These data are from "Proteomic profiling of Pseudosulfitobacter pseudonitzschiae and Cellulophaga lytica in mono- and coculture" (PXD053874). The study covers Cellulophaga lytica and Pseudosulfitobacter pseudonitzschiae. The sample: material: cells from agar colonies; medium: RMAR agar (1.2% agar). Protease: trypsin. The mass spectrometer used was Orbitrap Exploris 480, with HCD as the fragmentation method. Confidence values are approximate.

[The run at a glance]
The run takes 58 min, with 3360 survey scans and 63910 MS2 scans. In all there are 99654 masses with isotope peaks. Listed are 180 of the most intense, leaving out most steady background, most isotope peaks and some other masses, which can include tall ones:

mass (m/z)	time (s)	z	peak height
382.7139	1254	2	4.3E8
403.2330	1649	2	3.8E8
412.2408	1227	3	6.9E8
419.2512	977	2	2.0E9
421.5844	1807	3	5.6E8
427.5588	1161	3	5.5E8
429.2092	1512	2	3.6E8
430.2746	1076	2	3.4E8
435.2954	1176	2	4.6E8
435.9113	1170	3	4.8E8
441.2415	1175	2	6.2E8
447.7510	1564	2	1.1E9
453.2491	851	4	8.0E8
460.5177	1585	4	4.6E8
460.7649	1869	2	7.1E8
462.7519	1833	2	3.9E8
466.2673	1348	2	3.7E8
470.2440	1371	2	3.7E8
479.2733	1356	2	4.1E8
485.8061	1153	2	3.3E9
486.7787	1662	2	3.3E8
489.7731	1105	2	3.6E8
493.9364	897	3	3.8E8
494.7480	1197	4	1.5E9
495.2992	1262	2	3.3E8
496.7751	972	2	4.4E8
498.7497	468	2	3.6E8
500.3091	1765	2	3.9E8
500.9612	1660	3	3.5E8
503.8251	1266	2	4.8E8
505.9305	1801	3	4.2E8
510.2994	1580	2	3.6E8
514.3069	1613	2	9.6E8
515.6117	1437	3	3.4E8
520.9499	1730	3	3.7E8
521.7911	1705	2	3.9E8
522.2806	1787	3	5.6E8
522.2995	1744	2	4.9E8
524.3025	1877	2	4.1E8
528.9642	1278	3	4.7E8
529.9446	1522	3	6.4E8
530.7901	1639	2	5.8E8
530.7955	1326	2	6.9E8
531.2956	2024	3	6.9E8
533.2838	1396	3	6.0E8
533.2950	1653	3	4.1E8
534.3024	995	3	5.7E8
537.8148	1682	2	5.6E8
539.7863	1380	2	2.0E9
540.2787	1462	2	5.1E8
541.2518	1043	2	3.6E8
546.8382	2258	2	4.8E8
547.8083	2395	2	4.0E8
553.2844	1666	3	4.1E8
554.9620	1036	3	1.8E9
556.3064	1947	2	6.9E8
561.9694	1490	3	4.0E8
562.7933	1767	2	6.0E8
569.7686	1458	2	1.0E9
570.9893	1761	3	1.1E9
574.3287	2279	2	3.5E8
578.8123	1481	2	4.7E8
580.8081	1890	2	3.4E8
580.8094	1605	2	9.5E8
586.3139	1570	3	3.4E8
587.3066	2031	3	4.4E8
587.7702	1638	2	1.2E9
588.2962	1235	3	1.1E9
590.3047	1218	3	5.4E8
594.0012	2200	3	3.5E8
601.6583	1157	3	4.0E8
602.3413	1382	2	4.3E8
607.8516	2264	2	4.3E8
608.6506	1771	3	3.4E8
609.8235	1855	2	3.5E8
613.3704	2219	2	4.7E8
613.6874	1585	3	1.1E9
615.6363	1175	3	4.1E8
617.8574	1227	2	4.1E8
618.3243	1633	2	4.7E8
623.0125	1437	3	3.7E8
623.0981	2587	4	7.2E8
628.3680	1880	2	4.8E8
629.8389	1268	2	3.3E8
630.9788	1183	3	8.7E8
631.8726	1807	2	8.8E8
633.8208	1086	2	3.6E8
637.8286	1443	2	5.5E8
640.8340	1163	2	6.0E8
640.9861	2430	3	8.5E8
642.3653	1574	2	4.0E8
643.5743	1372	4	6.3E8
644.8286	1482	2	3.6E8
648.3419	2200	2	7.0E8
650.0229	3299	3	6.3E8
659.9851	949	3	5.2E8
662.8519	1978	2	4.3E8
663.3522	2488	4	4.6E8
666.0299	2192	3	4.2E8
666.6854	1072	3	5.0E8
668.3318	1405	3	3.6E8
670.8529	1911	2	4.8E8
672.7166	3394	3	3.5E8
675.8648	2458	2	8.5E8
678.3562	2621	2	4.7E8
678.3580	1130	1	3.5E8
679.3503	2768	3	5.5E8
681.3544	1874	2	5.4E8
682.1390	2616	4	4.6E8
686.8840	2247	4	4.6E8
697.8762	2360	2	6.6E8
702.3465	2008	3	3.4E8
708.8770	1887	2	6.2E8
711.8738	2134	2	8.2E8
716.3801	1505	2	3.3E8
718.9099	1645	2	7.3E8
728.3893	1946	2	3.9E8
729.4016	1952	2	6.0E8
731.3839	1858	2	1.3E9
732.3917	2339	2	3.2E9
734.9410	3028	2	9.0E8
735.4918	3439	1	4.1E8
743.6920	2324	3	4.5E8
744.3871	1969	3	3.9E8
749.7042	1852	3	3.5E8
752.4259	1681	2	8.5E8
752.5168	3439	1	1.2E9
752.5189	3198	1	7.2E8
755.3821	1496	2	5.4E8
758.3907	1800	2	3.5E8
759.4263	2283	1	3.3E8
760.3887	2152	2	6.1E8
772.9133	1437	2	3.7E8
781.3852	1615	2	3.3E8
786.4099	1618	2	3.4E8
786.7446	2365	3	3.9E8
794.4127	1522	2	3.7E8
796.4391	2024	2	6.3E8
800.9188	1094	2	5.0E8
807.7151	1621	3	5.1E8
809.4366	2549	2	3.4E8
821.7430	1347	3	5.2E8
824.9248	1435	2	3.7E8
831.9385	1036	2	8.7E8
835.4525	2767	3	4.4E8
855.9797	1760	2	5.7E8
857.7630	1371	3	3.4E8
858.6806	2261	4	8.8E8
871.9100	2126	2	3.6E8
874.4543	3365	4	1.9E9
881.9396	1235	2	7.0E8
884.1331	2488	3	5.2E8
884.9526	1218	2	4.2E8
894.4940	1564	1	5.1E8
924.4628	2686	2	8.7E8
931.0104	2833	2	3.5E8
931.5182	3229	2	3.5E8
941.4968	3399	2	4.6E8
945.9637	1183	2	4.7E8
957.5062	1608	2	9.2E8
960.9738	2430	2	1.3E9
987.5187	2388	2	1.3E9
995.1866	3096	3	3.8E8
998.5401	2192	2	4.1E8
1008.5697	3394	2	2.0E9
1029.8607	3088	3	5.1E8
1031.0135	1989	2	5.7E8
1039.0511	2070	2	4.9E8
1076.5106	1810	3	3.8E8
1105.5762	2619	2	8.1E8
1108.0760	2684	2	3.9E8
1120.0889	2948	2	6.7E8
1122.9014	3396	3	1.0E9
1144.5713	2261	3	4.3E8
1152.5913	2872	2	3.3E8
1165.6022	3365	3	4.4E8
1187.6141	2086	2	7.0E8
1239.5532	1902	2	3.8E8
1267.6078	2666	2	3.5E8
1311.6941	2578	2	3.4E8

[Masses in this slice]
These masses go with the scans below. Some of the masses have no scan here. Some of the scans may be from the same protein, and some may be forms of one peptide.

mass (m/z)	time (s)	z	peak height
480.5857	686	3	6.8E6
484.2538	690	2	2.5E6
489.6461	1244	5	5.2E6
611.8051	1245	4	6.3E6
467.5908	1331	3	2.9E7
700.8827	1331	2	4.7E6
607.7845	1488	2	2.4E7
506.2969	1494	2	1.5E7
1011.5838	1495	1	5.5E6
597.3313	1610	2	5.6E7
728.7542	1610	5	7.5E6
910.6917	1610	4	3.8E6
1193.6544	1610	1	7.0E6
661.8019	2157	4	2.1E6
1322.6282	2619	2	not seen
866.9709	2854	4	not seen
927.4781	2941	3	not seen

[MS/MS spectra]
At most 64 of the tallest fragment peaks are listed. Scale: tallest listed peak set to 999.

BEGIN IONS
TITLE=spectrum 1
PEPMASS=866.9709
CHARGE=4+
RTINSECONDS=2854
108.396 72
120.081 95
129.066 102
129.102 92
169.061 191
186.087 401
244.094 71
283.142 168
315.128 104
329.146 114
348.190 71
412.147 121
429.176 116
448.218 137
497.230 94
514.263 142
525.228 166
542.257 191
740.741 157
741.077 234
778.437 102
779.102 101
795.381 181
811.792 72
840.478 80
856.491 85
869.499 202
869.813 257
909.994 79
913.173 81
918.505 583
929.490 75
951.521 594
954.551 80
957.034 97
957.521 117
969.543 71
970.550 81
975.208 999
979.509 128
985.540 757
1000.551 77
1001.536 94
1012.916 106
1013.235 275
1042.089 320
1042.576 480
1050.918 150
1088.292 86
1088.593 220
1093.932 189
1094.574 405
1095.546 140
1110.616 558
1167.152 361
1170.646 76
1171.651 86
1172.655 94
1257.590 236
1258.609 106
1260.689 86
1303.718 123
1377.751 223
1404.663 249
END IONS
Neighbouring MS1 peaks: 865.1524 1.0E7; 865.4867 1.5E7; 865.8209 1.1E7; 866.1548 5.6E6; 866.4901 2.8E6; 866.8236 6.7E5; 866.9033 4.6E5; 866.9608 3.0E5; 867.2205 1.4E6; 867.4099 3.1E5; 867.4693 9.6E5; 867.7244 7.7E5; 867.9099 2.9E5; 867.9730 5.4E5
Peak labels: 1000.55 -> y8 | 1260.69 -> y10 +FI | 856.49 -> y15^2 | 957.03 -> y17^2 +SN | 985.54 -> y18^2 +G | 1042.09 -> y19^2 +L | 1110.62 -> y20^2 +H | 740.74 -> y20^3 | 1167.15 -> y21^2 +I | 778.44 -> y21^3 | 840.48 -> y23^3 +SV | 1303.72 -> y24^2 +S | 918.51 -> y25^3 +F | 951.52 -> y26^3 +V | 975.21 -> y27^3 +A | 1012.92 -> y28^3 +I | 1050.92 -> y29^3 +N | 1093.93 -> y30^3 +E | 186.09 -> b2 +GQ | 315.13 -> b3 +E | 429.18 -> b4 +N | 542.26 -> b5 +I | 169.06 -> b2-17 | 412.15 -> b4-17 | 525.23 -> b5-17 | 1094.57 -> b22-17^2 | 514.26 -> a5 | 244.09 -> int. EN | 283.14 -> int. NPA | 120.08 -> imm(F) | 741.08 -> y20^3+i
Match: GQENIAVFSSVIHLGSNPALLGFIC[+71.0371]RPTTVPR (confidence 90%)
Protein: Flavin reductase domain protein FMN-binding protein (Celly_3163, F0RE25)

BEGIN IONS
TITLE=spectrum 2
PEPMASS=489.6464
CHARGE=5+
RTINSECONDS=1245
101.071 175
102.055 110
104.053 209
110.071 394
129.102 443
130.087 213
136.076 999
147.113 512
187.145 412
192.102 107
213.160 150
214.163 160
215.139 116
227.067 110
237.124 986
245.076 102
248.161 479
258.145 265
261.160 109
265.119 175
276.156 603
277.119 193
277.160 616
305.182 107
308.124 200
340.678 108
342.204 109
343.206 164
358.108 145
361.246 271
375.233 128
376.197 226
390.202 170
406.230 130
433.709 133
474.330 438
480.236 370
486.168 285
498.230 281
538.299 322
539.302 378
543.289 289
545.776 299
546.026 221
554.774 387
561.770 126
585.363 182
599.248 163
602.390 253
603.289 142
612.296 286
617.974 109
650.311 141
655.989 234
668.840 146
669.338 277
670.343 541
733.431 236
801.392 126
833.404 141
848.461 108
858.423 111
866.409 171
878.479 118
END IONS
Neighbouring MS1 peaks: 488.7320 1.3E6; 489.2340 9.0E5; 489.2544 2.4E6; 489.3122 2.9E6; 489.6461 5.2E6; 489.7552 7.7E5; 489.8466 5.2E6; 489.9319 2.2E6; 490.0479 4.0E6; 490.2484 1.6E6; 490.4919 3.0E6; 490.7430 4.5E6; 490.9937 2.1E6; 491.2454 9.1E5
Peak labels: 147.11 -> y1 +K | 305.18 -> y3 +SA | 406.23 -> y4 +T | 543.29 -> y5 +H | 340.68 -> y6^2 +H | 376.20 -> y7^2 +A | 866.41 -> y8 +D | 433.71 -> y8^2 | 498.23 -> y9^2 +E | 801.39 -> y14^2 | 617.97 -> y16^3 +HI | 655.99 -> y17^3 +N | 265.12 -> b2 +TY | 554.77 -> b9^2 | 612.30 -> b10^2 +D | 668.84 -> b11^2 +I | 129.10 -> y1-18 | 130.09 -> y1-17 | 545.78 -> b9-18^2 | 603.29 -> b10-18^2 | 237.12 -> a2 | 342.20 -> int. DIL | 101.07 -> imm(Q) | 102.06 -> imm(E) | 110.07 -> imm(H) | 136.08 -> imm(Y)
Match: TYTINHIHQDILEDAHHTSAK (confidence 99%)
Protein: Flavin reductase domain protein FMN-binding protein (Celly_3163, F0RE25)

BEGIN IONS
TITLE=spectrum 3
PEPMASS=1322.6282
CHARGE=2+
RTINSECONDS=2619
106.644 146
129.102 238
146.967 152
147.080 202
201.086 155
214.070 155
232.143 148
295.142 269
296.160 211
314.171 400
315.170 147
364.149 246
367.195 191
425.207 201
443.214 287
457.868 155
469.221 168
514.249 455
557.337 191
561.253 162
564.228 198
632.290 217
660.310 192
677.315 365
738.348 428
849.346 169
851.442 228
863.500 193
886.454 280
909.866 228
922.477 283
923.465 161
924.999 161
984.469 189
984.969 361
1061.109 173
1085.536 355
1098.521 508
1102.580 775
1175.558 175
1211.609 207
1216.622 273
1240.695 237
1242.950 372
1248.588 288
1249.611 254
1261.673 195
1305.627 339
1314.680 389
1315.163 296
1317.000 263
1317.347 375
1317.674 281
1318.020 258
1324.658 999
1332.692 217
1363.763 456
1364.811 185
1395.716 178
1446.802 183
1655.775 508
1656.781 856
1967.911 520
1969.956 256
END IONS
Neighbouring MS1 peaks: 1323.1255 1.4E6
Peak labels: 232.14 -> y2 +GR | 738.35 -> y7 | 851.44 -> y8 +L | 922.48 -> y9 +A | 1085.54 -> y10 +Y | 1248.59 -> y11 +Y | 1655.78 -> y14 +PYF | 1967.91 -> y17 +PSQ | 984.47 -> y17^2 | 201.09 -> b2 +EA | 314.17 -> b3 +L | 443.21 -> b4 +E | 514.25 -> b5 +A | 677.32 -> b6 +Y | 1249.61 -> y22-17^2 | 296.16 -> b3-18 | 425.21 -> b4-18 | 364.15 -> int. EAY | 984.97 -> y17^2+i | 1656.78 -> y14+i
Match: EALEAYPSQPYFYYALGTAYNGR (confidence 99%)
Protein: Tetratricopeptide TPR_1 repeat-containing protein (Celly_1508, F0R9K0)

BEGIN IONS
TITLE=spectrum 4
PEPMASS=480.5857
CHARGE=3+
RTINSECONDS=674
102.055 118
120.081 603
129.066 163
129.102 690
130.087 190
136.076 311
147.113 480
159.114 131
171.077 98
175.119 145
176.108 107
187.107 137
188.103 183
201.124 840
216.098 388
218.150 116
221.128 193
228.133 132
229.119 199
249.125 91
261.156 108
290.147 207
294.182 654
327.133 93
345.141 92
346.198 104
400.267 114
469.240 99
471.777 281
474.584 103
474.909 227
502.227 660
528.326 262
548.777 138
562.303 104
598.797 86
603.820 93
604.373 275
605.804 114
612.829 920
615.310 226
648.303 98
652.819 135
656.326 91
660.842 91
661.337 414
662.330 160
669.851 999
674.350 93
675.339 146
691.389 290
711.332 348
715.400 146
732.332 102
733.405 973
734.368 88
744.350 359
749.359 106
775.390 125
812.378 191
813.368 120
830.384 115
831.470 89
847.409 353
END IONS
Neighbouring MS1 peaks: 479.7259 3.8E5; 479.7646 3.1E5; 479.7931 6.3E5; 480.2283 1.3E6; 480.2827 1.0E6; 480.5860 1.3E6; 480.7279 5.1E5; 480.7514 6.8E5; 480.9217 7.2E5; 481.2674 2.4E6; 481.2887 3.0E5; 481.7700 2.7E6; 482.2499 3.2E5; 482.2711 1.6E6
Peak labels: 147.11 -> y1 +K | 400.27 -> y3 +RP | 528.33 -> y4 +Q | 691.39 -> y5 +Y | 346.20 -> y5^2 | 562.30 -> y8^2 +RFE | 612.83 -> y9^2 +T | 669.85 -> y10^2 +N | 216.10 -> b2 +TN | 749.36 -> b6 | 598.80 -> b9^2 +YQR | 129.10 -> y1-18 | 130.09 -> y1-17 | 603.82 -> y9-18^2 | 660.84 -> y10-18^2 | 661.34 -> y10-17^2 | 732.33 -> b6-17 | 188.10 -> a2 | 474.58 -> p-18^3 | 474.91 -> p-17^3 | 102.06 -> imm(E) | 120.08 -> imm(F) | 136.08 -> imm(Y)
Match: TNTRFEYQRPK (confidence 99%)
Protein: Flavin reductase domain protein FMN-binding protein (Celly_3163, F0RE25)
Probably mixed in: NTEIPDDR, 2+, precursor 480.23. Ions: 175.12 -> y1 | 290.15 -> y2 | 345.14 -> b3 | 502.23 -> y4 | 615.31 -> y5 | 744.35 -> y6

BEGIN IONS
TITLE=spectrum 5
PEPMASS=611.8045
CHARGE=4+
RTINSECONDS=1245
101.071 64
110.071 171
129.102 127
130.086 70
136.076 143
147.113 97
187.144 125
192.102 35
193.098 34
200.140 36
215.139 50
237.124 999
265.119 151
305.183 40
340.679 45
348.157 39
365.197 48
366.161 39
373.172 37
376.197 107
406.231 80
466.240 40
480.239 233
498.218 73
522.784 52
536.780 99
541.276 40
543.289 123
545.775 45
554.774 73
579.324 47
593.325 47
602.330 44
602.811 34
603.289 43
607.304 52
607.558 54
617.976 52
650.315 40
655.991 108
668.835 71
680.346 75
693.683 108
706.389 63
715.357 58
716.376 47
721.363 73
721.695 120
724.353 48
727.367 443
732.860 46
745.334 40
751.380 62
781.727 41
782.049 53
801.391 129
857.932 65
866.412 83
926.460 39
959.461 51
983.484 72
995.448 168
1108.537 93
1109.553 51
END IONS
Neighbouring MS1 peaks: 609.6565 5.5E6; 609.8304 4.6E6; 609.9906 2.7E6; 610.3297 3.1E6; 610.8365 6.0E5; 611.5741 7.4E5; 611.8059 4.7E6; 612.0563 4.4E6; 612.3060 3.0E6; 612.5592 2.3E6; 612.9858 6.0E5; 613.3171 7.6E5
Same neutral mass as scan 2, in a different charge state and at about the same time. Shared peaks include that scan's y4, y5, y6^2, y7^2, y8, y14^2, y16^3 and y17^3.
Peak labels: 147.11 -> y1 +K | 305.18 -> y3 +SA | 406.23 -> y4 +T | 543.29 -> y5 +H | 680.35 -> y6 +H | 340.68 -> y6^2 | 751.38 -> y7 +A | 376.20 -> y7^2 | 866.41 -> y8 +D | 995.45 -> y9 +E | 732.86 -> y13^2 | 801.39 -> y14^2 +H | 857.93 -> y15^2 +I | 926.46 -> y16^2 +H | 617.98 -> y16^3 | 983.48 -> y17^2 +N | 655.99 -> y17^3 | 693.68 -> y18^3 +I | 727.37 -> y19^3 +T | 781.73 -> y20^3 +Y | 265.12 -> b2 +TY | 366.16 -> b3 +T | 554.77 -> b9^2 | 668.84 -> b11^2 +DI | 129.10 -> y1-18 | 130.09 -> y1-17 | 200.14 -> y2-18 | 602.81 -> y11-17^2 | 724.35 -> y13-17^2 | 348.16 -> b3-18 | 545.78 -> b9-18^2 | 603.29 -> b10-18^2 | 716.38 -> b12-18^2 | 237.12 -> a2 | 607.30 -> p-18^4 | 607.56 -> p-17^4 | 187.14 -> int. TI-28 | 215.14 -> int. TI | 365.20 -> int. INH | 466.24 -> int. TINH | 101.07 -> imm(Q) | 110.07 -> imm(H) | 136.08 -> imm(Y)
Match: TYTINHIHQDILEDAHHTSAK (confidence 99%)
Protein: Flavin reductase domain protein FMN-binding protein (Celly_3163, F0RE25)

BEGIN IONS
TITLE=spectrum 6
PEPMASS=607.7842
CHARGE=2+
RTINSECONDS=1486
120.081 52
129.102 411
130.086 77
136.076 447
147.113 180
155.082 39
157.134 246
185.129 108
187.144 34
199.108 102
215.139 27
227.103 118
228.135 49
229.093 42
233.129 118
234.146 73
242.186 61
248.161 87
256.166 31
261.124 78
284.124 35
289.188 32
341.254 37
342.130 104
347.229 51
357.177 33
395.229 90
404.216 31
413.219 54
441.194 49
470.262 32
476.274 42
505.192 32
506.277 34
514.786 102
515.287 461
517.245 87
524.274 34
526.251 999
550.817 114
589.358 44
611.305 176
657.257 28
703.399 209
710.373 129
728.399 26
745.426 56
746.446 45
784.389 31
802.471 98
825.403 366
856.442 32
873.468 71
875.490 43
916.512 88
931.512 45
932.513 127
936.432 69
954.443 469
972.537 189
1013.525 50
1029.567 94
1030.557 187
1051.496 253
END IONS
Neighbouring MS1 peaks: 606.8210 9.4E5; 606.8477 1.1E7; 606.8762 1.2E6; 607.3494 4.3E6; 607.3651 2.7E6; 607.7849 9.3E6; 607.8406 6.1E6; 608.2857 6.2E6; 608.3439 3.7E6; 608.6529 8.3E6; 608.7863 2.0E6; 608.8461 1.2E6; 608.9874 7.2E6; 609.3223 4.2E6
Peak labels: 147.11 -> y1 +K | 248.16 -> y2 +T | 395.23 -> y3 +F | 524.27 -> y4 +E | 611.31 -> y5 +S | 710.37 -> y6 +V | 825.40 -> y7 +D | 954.44 -> y8 +E | 1051.50 -> y9 +P | 526.25 -> y9^2 | 261.12 -> b2 +YP | 505.19 -> b4 +ED | 129.10 -> y1-18 | 130.09 -> y1-17 | 936.43 -> y8-18 | 517.25 -> y9-18^2 | 233.13 -> a2 | 199.11 -> int. PE-28 | 227.10 -> int. PE | 342.13 -> int. PED | 120.08 -> imm(F) | 136.08 -> imm(Y)
Match: YPEDVSEFTK (confidence 99%)
Protein: Flavin reductase domain protein FMN-binding protein (Celly_3163, F0RE25)
Probably mixed in: ALNNVNLEISK, 2+, precursor 607.84. Ions: 185.13 -> b2 | 234.15 -> y2 | 347.23 -> y3 | 476.27 -> y4 | 589.36 -> y5 | 703.40 -> y6 | 802.47 -> y7 | 916.51 -> y8 | 1030.56 -> y9

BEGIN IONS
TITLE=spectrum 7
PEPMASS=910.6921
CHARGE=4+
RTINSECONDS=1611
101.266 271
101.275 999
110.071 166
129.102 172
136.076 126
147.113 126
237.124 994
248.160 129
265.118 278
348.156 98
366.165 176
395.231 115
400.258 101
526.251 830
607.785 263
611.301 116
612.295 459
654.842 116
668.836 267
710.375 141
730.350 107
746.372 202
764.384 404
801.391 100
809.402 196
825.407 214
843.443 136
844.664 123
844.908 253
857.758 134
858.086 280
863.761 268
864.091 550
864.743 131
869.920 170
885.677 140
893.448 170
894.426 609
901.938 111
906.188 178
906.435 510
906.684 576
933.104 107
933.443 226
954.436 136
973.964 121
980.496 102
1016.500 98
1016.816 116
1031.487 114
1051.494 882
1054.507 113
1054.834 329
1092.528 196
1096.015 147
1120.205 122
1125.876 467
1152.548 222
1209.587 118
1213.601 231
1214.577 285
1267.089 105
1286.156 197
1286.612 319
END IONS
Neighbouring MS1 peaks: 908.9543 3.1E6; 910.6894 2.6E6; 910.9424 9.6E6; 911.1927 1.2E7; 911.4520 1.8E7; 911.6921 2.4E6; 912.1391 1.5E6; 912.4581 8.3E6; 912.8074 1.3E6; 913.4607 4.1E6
Relative to scan 2, the neutral mass is about 1195.54 Da heavier. Recurring here: that scan's b2, b10^2, b11^2 and y1. Moved by the same mass, divided by the ion's charge: that scan's y7^2 to 973.96 (y17^2 here), y8^2 to 1031.49 (y18^2 here), y9^2 to 1096.02 (y19^2 here), y16^3 to 1016.50 (y26^3 here), y17^3 to 1054.51 (y27^3 here).
Peak labels: 147.11 -> y1 +K | 248.16 -> y2 +T | 395.23 -> y3 +F | 611.30 -> y5 +SE | 710.38 -> y6 +V | 825.41 -> y7 +D | 954.44 -> y8 +E | 1051.49 -> y9 +P | 526.25 -> y9^2 | 1214.58 -> y10 +Y | 607.79 -> y10^2 | 801.39 -> y14^2 | 869.92 -> y15^2 +H | 973.96 -> y17^2 +AH | 1031.49 -> y18^2 +D | 1096.02 -> y19^2 +E | 1152.55 -> y20^2 +L | 933.10 -> y24^3 | 1016.50 -> y26^3 +HI | 1054.51 -> y27^3 +N | 1125.88 -> y29^3 +TI | 844.66 -> y29^4 | 265.12 -> b2 +TY | 366.17 -> b3 +T | 730.35 -> b6 +INH | 843.44 -> b7 +I | 980.50 -> b8 +H | 612.30 -> b10^2 +QD | 668.84 -> b11^2 +I | 1213.60 -> b21^2 | 809.40 -> b21^3 | 863.76 -> b22^3 +Y | 129.10 -> y1-18 | 348.16 -> b3-18 | 1286.61 -> b22-17^2 | 237.12 -> a2 | 906.19 -> p-18^4 | 906.44 -> p-17^4 | 110.07 -> imm(H) | 136.08 -> imm(Y) | 844.91 -> y29^4+i | 864.09 -> b22^3+i | 906.68 -> p-17^4+i | 933.44 -> y24^3+i | 1054.83 -> y27^3+i
Match: TYTINHIHQDILEDAHHTSAKYPEDVSEFTK (confidence 99%)
Protein: Flavin reductase domain protein FMN-binding protein (Celly_3163, F0RE25)

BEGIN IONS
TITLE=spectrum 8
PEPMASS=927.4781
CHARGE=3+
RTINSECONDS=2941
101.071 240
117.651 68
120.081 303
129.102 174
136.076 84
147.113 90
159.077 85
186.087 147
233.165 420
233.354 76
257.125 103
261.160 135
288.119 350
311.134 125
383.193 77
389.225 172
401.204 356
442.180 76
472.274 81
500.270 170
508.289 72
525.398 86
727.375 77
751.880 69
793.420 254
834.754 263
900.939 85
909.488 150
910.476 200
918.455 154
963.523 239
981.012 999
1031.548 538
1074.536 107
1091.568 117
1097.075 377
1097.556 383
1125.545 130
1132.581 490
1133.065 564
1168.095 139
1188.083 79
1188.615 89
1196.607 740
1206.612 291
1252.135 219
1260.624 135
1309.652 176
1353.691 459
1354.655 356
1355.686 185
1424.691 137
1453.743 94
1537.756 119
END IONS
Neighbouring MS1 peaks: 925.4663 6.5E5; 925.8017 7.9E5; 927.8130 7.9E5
Peak labels: nothing assigned
Match: no confident match

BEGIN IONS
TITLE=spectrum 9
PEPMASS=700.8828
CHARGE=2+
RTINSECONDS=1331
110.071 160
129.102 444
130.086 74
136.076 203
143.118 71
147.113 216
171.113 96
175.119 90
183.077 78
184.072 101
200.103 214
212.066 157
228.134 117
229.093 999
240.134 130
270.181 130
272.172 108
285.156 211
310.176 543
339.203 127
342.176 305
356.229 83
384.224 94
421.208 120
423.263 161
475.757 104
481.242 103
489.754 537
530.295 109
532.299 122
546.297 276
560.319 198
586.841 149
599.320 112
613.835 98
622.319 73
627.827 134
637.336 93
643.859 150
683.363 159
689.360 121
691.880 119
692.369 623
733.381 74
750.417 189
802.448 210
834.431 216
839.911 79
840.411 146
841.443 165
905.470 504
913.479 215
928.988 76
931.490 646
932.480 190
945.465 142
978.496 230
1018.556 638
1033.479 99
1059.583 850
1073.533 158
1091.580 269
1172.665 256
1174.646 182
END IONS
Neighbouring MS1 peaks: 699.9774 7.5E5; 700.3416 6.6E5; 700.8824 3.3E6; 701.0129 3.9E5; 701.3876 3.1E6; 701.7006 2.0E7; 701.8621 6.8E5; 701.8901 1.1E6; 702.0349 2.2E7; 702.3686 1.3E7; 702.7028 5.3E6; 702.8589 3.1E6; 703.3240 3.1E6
Peak labels: 147.11 -> y1 +K | 310.18 -> y2 +Y | 423.26 -> y3 +L | 560.32 -> y4 +H | 689.36 -> y5 +E | 802.45 -> y6 +L | 931.49 -> y7 +E | 1059.58 -> y8 +K | 530.30 -> y8^2 | 1172.67 -> y9 +I | 586.84 -> y9^2 | 643.86 -> y10^2 +N | 229.09 -> b2 +NN | 342.18 -> b3 +I | 599.32 -> b5 +KE | 841.44 -> b7 +LE | 978.50 -> b8 +H | 489.75 -> b8^2 | 1091.58 -> b9 +L | 546.30 -> b9^2 | 627.83 -> b10^2 +Y | 129.10 -> y1-18 | 130.09 -> y1-17 | 913.48 -> y7-18 | 212.07 -> b2-17 | 481.24 -> b8-17^2 | 691.88 -> p-18^2 | 692.37 -> p-17^2 | 228.13 -> int. NI | 356.23 -> int. NIK | 110.07 -> imm(H) | 136.08 -> imm(Y)
Match: NNIKELEHLYK (confidence 99%)
Protein: Flavin reductase domain protein FMN-binding protein (Celly_3163, F0RE25)

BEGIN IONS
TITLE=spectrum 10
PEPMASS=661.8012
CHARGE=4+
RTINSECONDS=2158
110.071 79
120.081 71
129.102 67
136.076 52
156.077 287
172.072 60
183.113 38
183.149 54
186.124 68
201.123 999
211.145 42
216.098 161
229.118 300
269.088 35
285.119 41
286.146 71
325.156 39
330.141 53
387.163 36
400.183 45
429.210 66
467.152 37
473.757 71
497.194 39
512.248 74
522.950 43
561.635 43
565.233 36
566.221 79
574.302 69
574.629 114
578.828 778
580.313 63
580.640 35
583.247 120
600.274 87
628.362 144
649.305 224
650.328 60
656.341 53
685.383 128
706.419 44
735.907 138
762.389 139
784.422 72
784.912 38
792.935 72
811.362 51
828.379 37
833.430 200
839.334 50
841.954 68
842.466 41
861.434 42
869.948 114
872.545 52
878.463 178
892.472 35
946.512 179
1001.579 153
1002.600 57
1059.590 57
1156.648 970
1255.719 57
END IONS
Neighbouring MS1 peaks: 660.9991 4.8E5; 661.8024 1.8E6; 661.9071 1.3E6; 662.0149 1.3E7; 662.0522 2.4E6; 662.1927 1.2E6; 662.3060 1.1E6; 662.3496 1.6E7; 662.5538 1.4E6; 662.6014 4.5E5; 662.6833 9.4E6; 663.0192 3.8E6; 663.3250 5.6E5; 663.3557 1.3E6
Peak labels: nothing assigned
Match: unknown
Several fragments fit a peptide of similar m/z: DLGNNTNVPILALHNLEH, 3+, precursor 662.01. Ions: 156.08 -> y1 | 229.12 -> b2 | 285.12 -> y2 | 400.18 -> b4 | 512.25 -> y4 | 649.31 -> y5 | 762.39 -> y6 | 828.38 -> b8 | 833.43 -> y7 | 946.51 -> y8 | 1059.59 -> y9 | 1156.65 -> y10 | 1255.72 -> y11

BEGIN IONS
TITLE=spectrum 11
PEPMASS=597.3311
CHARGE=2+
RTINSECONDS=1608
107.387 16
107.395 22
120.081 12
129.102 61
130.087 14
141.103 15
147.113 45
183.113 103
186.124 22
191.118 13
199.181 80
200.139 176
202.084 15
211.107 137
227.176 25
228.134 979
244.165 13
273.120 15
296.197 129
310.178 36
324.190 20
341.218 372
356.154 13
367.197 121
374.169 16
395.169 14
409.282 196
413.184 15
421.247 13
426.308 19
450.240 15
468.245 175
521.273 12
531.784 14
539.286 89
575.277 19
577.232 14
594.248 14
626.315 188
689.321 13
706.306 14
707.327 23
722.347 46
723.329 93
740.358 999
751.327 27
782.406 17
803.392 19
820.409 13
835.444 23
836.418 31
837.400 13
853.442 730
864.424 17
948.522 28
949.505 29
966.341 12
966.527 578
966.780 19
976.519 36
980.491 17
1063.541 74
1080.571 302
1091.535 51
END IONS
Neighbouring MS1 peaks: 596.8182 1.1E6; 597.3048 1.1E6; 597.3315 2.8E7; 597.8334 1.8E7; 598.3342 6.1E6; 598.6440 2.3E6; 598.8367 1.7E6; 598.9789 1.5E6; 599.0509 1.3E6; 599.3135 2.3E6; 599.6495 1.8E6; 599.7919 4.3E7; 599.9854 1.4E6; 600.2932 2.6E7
Peak labels: 147.11 -> y1 +K | 310.18 -> y2 +Y | 367.20 -> y3 +G | 468.25 -> y4 +T | 539.29 -> y5 +A | 626.32 -> y6 +S | 740.36 -> y7 +N | 853.44 -> y8 +I | 966.53 -> y9 +L | 1080.57 -> y10 +N | 228.13 -> b2 +IN | 341.22 -> b3 +L | 129.10 -> y1-18 | 130.09 -> y1-17 | 450.24 -> y4-18 | 521.27 -> y5-18 | 722.35 -> y7-18 | 723.33 -> y7-17 | 836.42 -> y8-17 | 948.52 -> y9-18 | 949.51 -> y9-17 | 1063.54 -> y10-17 | 531.78 -> y10-18^2 | 211.11 -> b2-17 | 324.19 -> b3-17 | 200.14 -> a2 | 199.18 -> int. LI-28 | 202.08 -> int. NS | 227.18 -> int. LI | 273.12 -> int. NSA | 374.17 -> int. NSAT
Match: INLINSATGYK (confidence 99%)
Protein: Flavin reductase domain protein FMN-binding protein (Celly_3163, F0RE25)

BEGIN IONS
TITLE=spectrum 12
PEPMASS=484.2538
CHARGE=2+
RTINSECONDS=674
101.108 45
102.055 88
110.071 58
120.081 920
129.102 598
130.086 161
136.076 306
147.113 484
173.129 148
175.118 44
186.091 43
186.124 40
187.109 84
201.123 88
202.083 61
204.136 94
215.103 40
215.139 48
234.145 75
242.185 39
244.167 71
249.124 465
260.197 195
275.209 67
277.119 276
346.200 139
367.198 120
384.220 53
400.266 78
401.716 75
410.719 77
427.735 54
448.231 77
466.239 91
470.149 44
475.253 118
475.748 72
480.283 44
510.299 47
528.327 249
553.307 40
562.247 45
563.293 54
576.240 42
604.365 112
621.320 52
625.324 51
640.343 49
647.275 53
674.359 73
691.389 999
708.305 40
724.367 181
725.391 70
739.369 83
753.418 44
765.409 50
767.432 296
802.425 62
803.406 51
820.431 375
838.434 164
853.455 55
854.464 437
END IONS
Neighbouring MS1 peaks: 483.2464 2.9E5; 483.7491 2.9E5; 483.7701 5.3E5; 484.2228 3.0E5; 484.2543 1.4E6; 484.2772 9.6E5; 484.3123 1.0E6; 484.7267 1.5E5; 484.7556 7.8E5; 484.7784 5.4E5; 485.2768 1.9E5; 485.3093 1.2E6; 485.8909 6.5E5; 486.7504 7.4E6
Compared with scan 4, this peptide measures about 472.24 Da lighter. Shared peaks include that scan's y1, y3, y4, y5 and y5^2. Moved by the same mass: scan 4's b6 to 277.12 (b2 here).
Peak labels: 147.11 -> y1 +K | 244.17 -> y2 +P | 400.27 -> y3 +R | 528.33 -> y4 +Q | 691.39 -> y5 +Y | 346.20 -> y5^2 | 820.43 -> y6 +E | 410.72 -> y6^2 | 277.12 -> b2 +FE | 129.10 -> y1-18 | 130.09 -> y1-17 | 674.36 -> y5-17 | 802.43 -> y6-18 | 803.41 -> y6-17 | 401.72 -> y6-18^2 | 249.12 -> a2 | 475.25 -> p-18^2 | 448.23 -> int. YQR | 101.11 -> imm(K) | 102.06 -> imm(E) | 120.08 -> imm(F) | 136.08 -> imm(Y)
Match: FEYQRPK (confidence 99%)
Protein: Flavin reductase domain protein FMN-binding protein (Celly_3163, F0RE25)

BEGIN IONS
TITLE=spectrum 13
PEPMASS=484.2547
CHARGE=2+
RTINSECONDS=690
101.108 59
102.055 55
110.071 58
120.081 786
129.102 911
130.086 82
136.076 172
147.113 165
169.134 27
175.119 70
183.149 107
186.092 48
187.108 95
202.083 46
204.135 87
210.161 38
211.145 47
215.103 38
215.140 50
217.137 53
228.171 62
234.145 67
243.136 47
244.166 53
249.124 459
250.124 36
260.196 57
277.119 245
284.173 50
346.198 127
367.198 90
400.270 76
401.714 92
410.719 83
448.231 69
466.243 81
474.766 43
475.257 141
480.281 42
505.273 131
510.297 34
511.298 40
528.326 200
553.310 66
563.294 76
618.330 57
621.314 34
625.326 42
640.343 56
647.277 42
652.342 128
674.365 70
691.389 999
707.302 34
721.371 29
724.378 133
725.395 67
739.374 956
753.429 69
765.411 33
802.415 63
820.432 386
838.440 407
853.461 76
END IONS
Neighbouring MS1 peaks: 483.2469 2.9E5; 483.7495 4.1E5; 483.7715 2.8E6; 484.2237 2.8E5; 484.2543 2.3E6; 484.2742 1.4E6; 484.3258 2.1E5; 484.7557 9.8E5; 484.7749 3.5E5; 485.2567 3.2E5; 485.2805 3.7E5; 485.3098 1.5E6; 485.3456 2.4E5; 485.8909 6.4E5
Same precursor as scan 12 and at about the same time. The peaks in common include scan 12's y1, y2, y3, y4, y5, y5^2, y6 and y6^2.
Peak labels: 147.11 -> y1 +K | 244.17 -> y2 +P | 400.27 -> y3 +R | 528.33 -> y4 +Q | 691.39 -> y5 +Y | 346.20 -> y5^2 | 820.43 -> y6 +E | 410.72 -> y6^2 | 277.12 -> b2 +FE | 129.10 -> y1-18 | 130.09 -> y1-17 | 511.30 -> y4-17 | 674.37 -> y5-17 | 802.42 -> y6-18 | 401.71 -> y6-18^2 | 249.12 -> a2 | 448.23 -> int. YQR | 101.11 -> imm(K) | 102.06 -> imm(E) | 120.08 -> imm(F) | 136.08 -> imm(Y)
Match: FEYQRPK (confidence 99%)
Protein: Flavin reductase domain protein FMN-binding protein (Celly_3163, F0RE25)

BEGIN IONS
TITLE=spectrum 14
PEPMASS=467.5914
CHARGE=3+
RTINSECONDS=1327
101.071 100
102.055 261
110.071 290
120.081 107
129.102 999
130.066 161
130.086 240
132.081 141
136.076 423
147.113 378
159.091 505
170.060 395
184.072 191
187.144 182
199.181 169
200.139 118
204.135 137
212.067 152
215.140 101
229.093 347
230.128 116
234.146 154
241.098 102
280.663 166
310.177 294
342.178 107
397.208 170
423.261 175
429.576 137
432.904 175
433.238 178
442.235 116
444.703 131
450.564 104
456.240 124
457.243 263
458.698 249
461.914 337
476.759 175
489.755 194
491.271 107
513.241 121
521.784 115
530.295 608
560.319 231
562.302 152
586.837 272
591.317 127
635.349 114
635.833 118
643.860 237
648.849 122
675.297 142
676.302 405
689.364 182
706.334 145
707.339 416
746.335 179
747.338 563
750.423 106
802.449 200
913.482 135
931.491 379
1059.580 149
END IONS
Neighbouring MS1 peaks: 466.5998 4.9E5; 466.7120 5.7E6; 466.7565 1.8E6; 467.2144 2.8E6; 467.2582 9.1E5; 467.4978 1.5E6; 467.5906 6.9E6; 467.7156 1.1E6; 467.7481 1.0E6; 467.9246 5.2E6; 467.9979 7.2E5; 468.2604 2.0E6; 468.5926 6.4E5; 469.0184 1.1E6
Same neutral mass as scan 9, at another charge and at about the same time. Recurring here: scan 9's y4, y5, y6, y7, y8, y8^2, y9^2 and y10^2.
Peak labels: 147.11 -> y1 +K | 310.18 -> y2 +Y | 423.26 -> y3 +L | 560.32 -> y4 +H | 280.66 -> y4^2 | 689.36 -> y5 +E | 802.45 -> y6 +L | 931.49 -> y7 +E | 1059.58 -> y8 +K | 530.30 -> y8^2 | 586.84 -> y9^2 +I | 643.86 -> y10^2 +N | 429.58 -> y10^3 | 229.09 -> b2 +NN | 342.18 -> b3 +I | 489.76 -> b8^2 | 129.10 -> y1-18 | 130.09 -> y1-17 | 913.48 -> y7-18 | 457.24 -> y7-18^2 | 521.78 -> y8-17^2 | 635.35 -> y10-17^2 | 212.07 -> b2-17 | 461.91 -> p-17^3 | 102.06 -> imm(E) | 110.07 -> imm(H) | 136.08 -> imm(Y)
Match: NNIKELEHLYK (confidence 99%)
Protein: Flavin reductase domain protein FMN-binding protein (Celly_3163, F0RE25)

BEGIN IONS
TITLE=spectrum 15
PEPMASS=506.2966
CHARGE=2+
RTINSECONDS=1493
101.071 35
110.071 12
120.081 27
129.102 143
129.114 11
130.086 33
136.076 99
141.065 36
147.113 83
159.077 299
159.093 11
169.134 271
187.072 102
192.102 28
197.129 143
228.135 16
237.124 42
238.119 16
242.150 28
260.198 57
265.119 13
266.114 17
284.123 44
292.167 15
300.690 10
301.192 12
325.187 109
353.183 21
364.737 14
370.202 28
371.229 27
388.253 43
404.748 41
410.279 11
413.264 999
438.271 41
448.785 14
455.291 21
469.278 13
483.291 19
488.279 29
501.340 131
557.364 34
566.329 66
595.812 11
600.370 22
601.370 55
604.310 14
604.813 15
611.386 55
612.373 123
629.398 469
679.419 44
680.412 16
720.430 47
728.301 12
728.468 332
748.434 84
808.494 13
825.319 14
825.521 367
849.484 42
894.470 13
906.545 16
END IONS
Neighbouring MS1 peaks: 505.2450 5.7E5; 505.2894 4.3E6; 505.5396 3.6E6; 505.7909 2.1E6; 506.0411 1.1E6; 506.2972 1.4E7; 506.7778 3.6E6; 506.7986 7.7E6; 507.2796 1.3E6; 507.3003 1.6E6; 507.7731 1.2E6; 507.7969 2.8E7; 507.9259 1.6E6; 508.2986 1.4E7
Peak labels: 147.11 -> y1 +K | 260.20 -> y2 +L | 388.25 -> y3 +Q | 501.34 -> y4 +L | 629.40 -> y5 +Q | 728.47 -> y6 +V | 364.74 -> y6^2 | 825.52 -> y7 +P | 413.26 -> y7^2 | 448.79 -> y8^2 +A | 187.07 -> b2 +DA | 284.12 -> b3 +P | 129.10 -> y1-18 | 130.09 -> y1-17 | 371.23 -> y3-17 | 612.37 -> y5-17 | 808.49 -> y7-17 | 404.75 -> y7-17^2 | 266.11 -> b3-18 | 159.08 -> a2 | 169.13 -> int. PV-28 | 197.13 -> int. PV | 228.14 -> int. VQ | 242.15 -> int. QL | 325.19 -> int. PVQ | 438.27 -> int. PVQL | 469.28 -> int. VQLQ | 483.29 -> int. QLQL | 566.33 -> int. PVQLQ | 679.42 -> int. PVQLQL | 101.07 -> imm(Q)
Match: DAPVQLQLK (confidence 99%)
Protein: Flavin reductase domain protein FMN-binding protein (Celly_3163, F0RE25)

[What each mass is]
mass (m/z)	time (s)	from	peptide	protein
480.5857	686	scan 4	TNTRFEYQRPK	Flavin reductase domain protein FMN-binding protein (F0RE25)
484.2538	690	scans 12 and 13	FEYQRPK	Flavin reductase domain protein FMN-binding protein (F0RE25)
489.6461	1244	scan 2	TYTINHIHQDILEDAHHTSAK	Flavin reductase domain protein FMN-binding protein (F0RE25)
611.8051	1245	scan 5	TYTINHIHQDILEDAHHTSAK	Flavin reductase domain protein FMN-binding protein (F0RE25)
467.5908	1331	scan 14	NNIKELEHLYK	Flavin reductase domain protein FMN-binding protein (F0RE25)
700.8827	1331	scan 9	NNIKELEHLYK	Flavin reductase domain protein FMN-binding protein (F0RE25)
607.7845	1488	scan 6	YPEDVSEFTK	Flavin reductase domain protein FMN-binding protein (F0RE25)
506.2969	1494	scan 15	DAPVQLQLK	Flavin reductase domain protein FMN-binding protein (F0RE25)
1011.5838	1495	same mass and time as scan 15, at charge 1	DAPVQLQLK	Flavin reductase domain protein FMN-binding protein (F0RE25)
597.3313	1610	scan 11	INLINSATGYK	Flavin reductase domain protein FMN-binding protein (F0RE25)
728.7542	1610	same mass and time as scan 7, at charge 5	TYTINHIHQDILEDAHHTSAKYPEDVSEFTK	Flavin reductase domain protein FMN-binding protein (F0RE25)
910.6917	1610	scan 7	TYTINHIHQDILEDAHHTSAKYPEDVSEFTK	Flavin reductase domain protein FMN-binding protein (F0RE25)
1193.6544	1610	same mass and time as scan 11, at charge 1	INLINSATGYK	Flavin reductase domain protein FMN-binding protein (F0RE25)
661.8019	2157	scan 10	unassigned	-
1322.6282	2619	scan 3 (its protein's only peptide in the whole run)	EALEAYPSQPYFYYALGTAYNGR	Tetratricopeptide TPR_1 repeat-containing protein (F0R9K0) (rests on one peptide)
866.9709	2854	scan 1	GQENIAVFSSVIHLGSNPALLGFIC[+71.0371]RPTTVPR	Flavin reductase domain protein FMN-binding protein (F0RE25)
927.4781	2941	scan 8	unassigned	-

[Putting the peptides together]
- Scans 1, 2, 4, 5, 6, 7, 9, 11, 12, 13, 14 and 15: 9 peptides of Flavin reductase domain protein FMN-binding protein (Celly_3163, F0RE25). These scans cover residues 7-28, 40-71, 82-112, 130-138 and 194-204 of its 204 residues.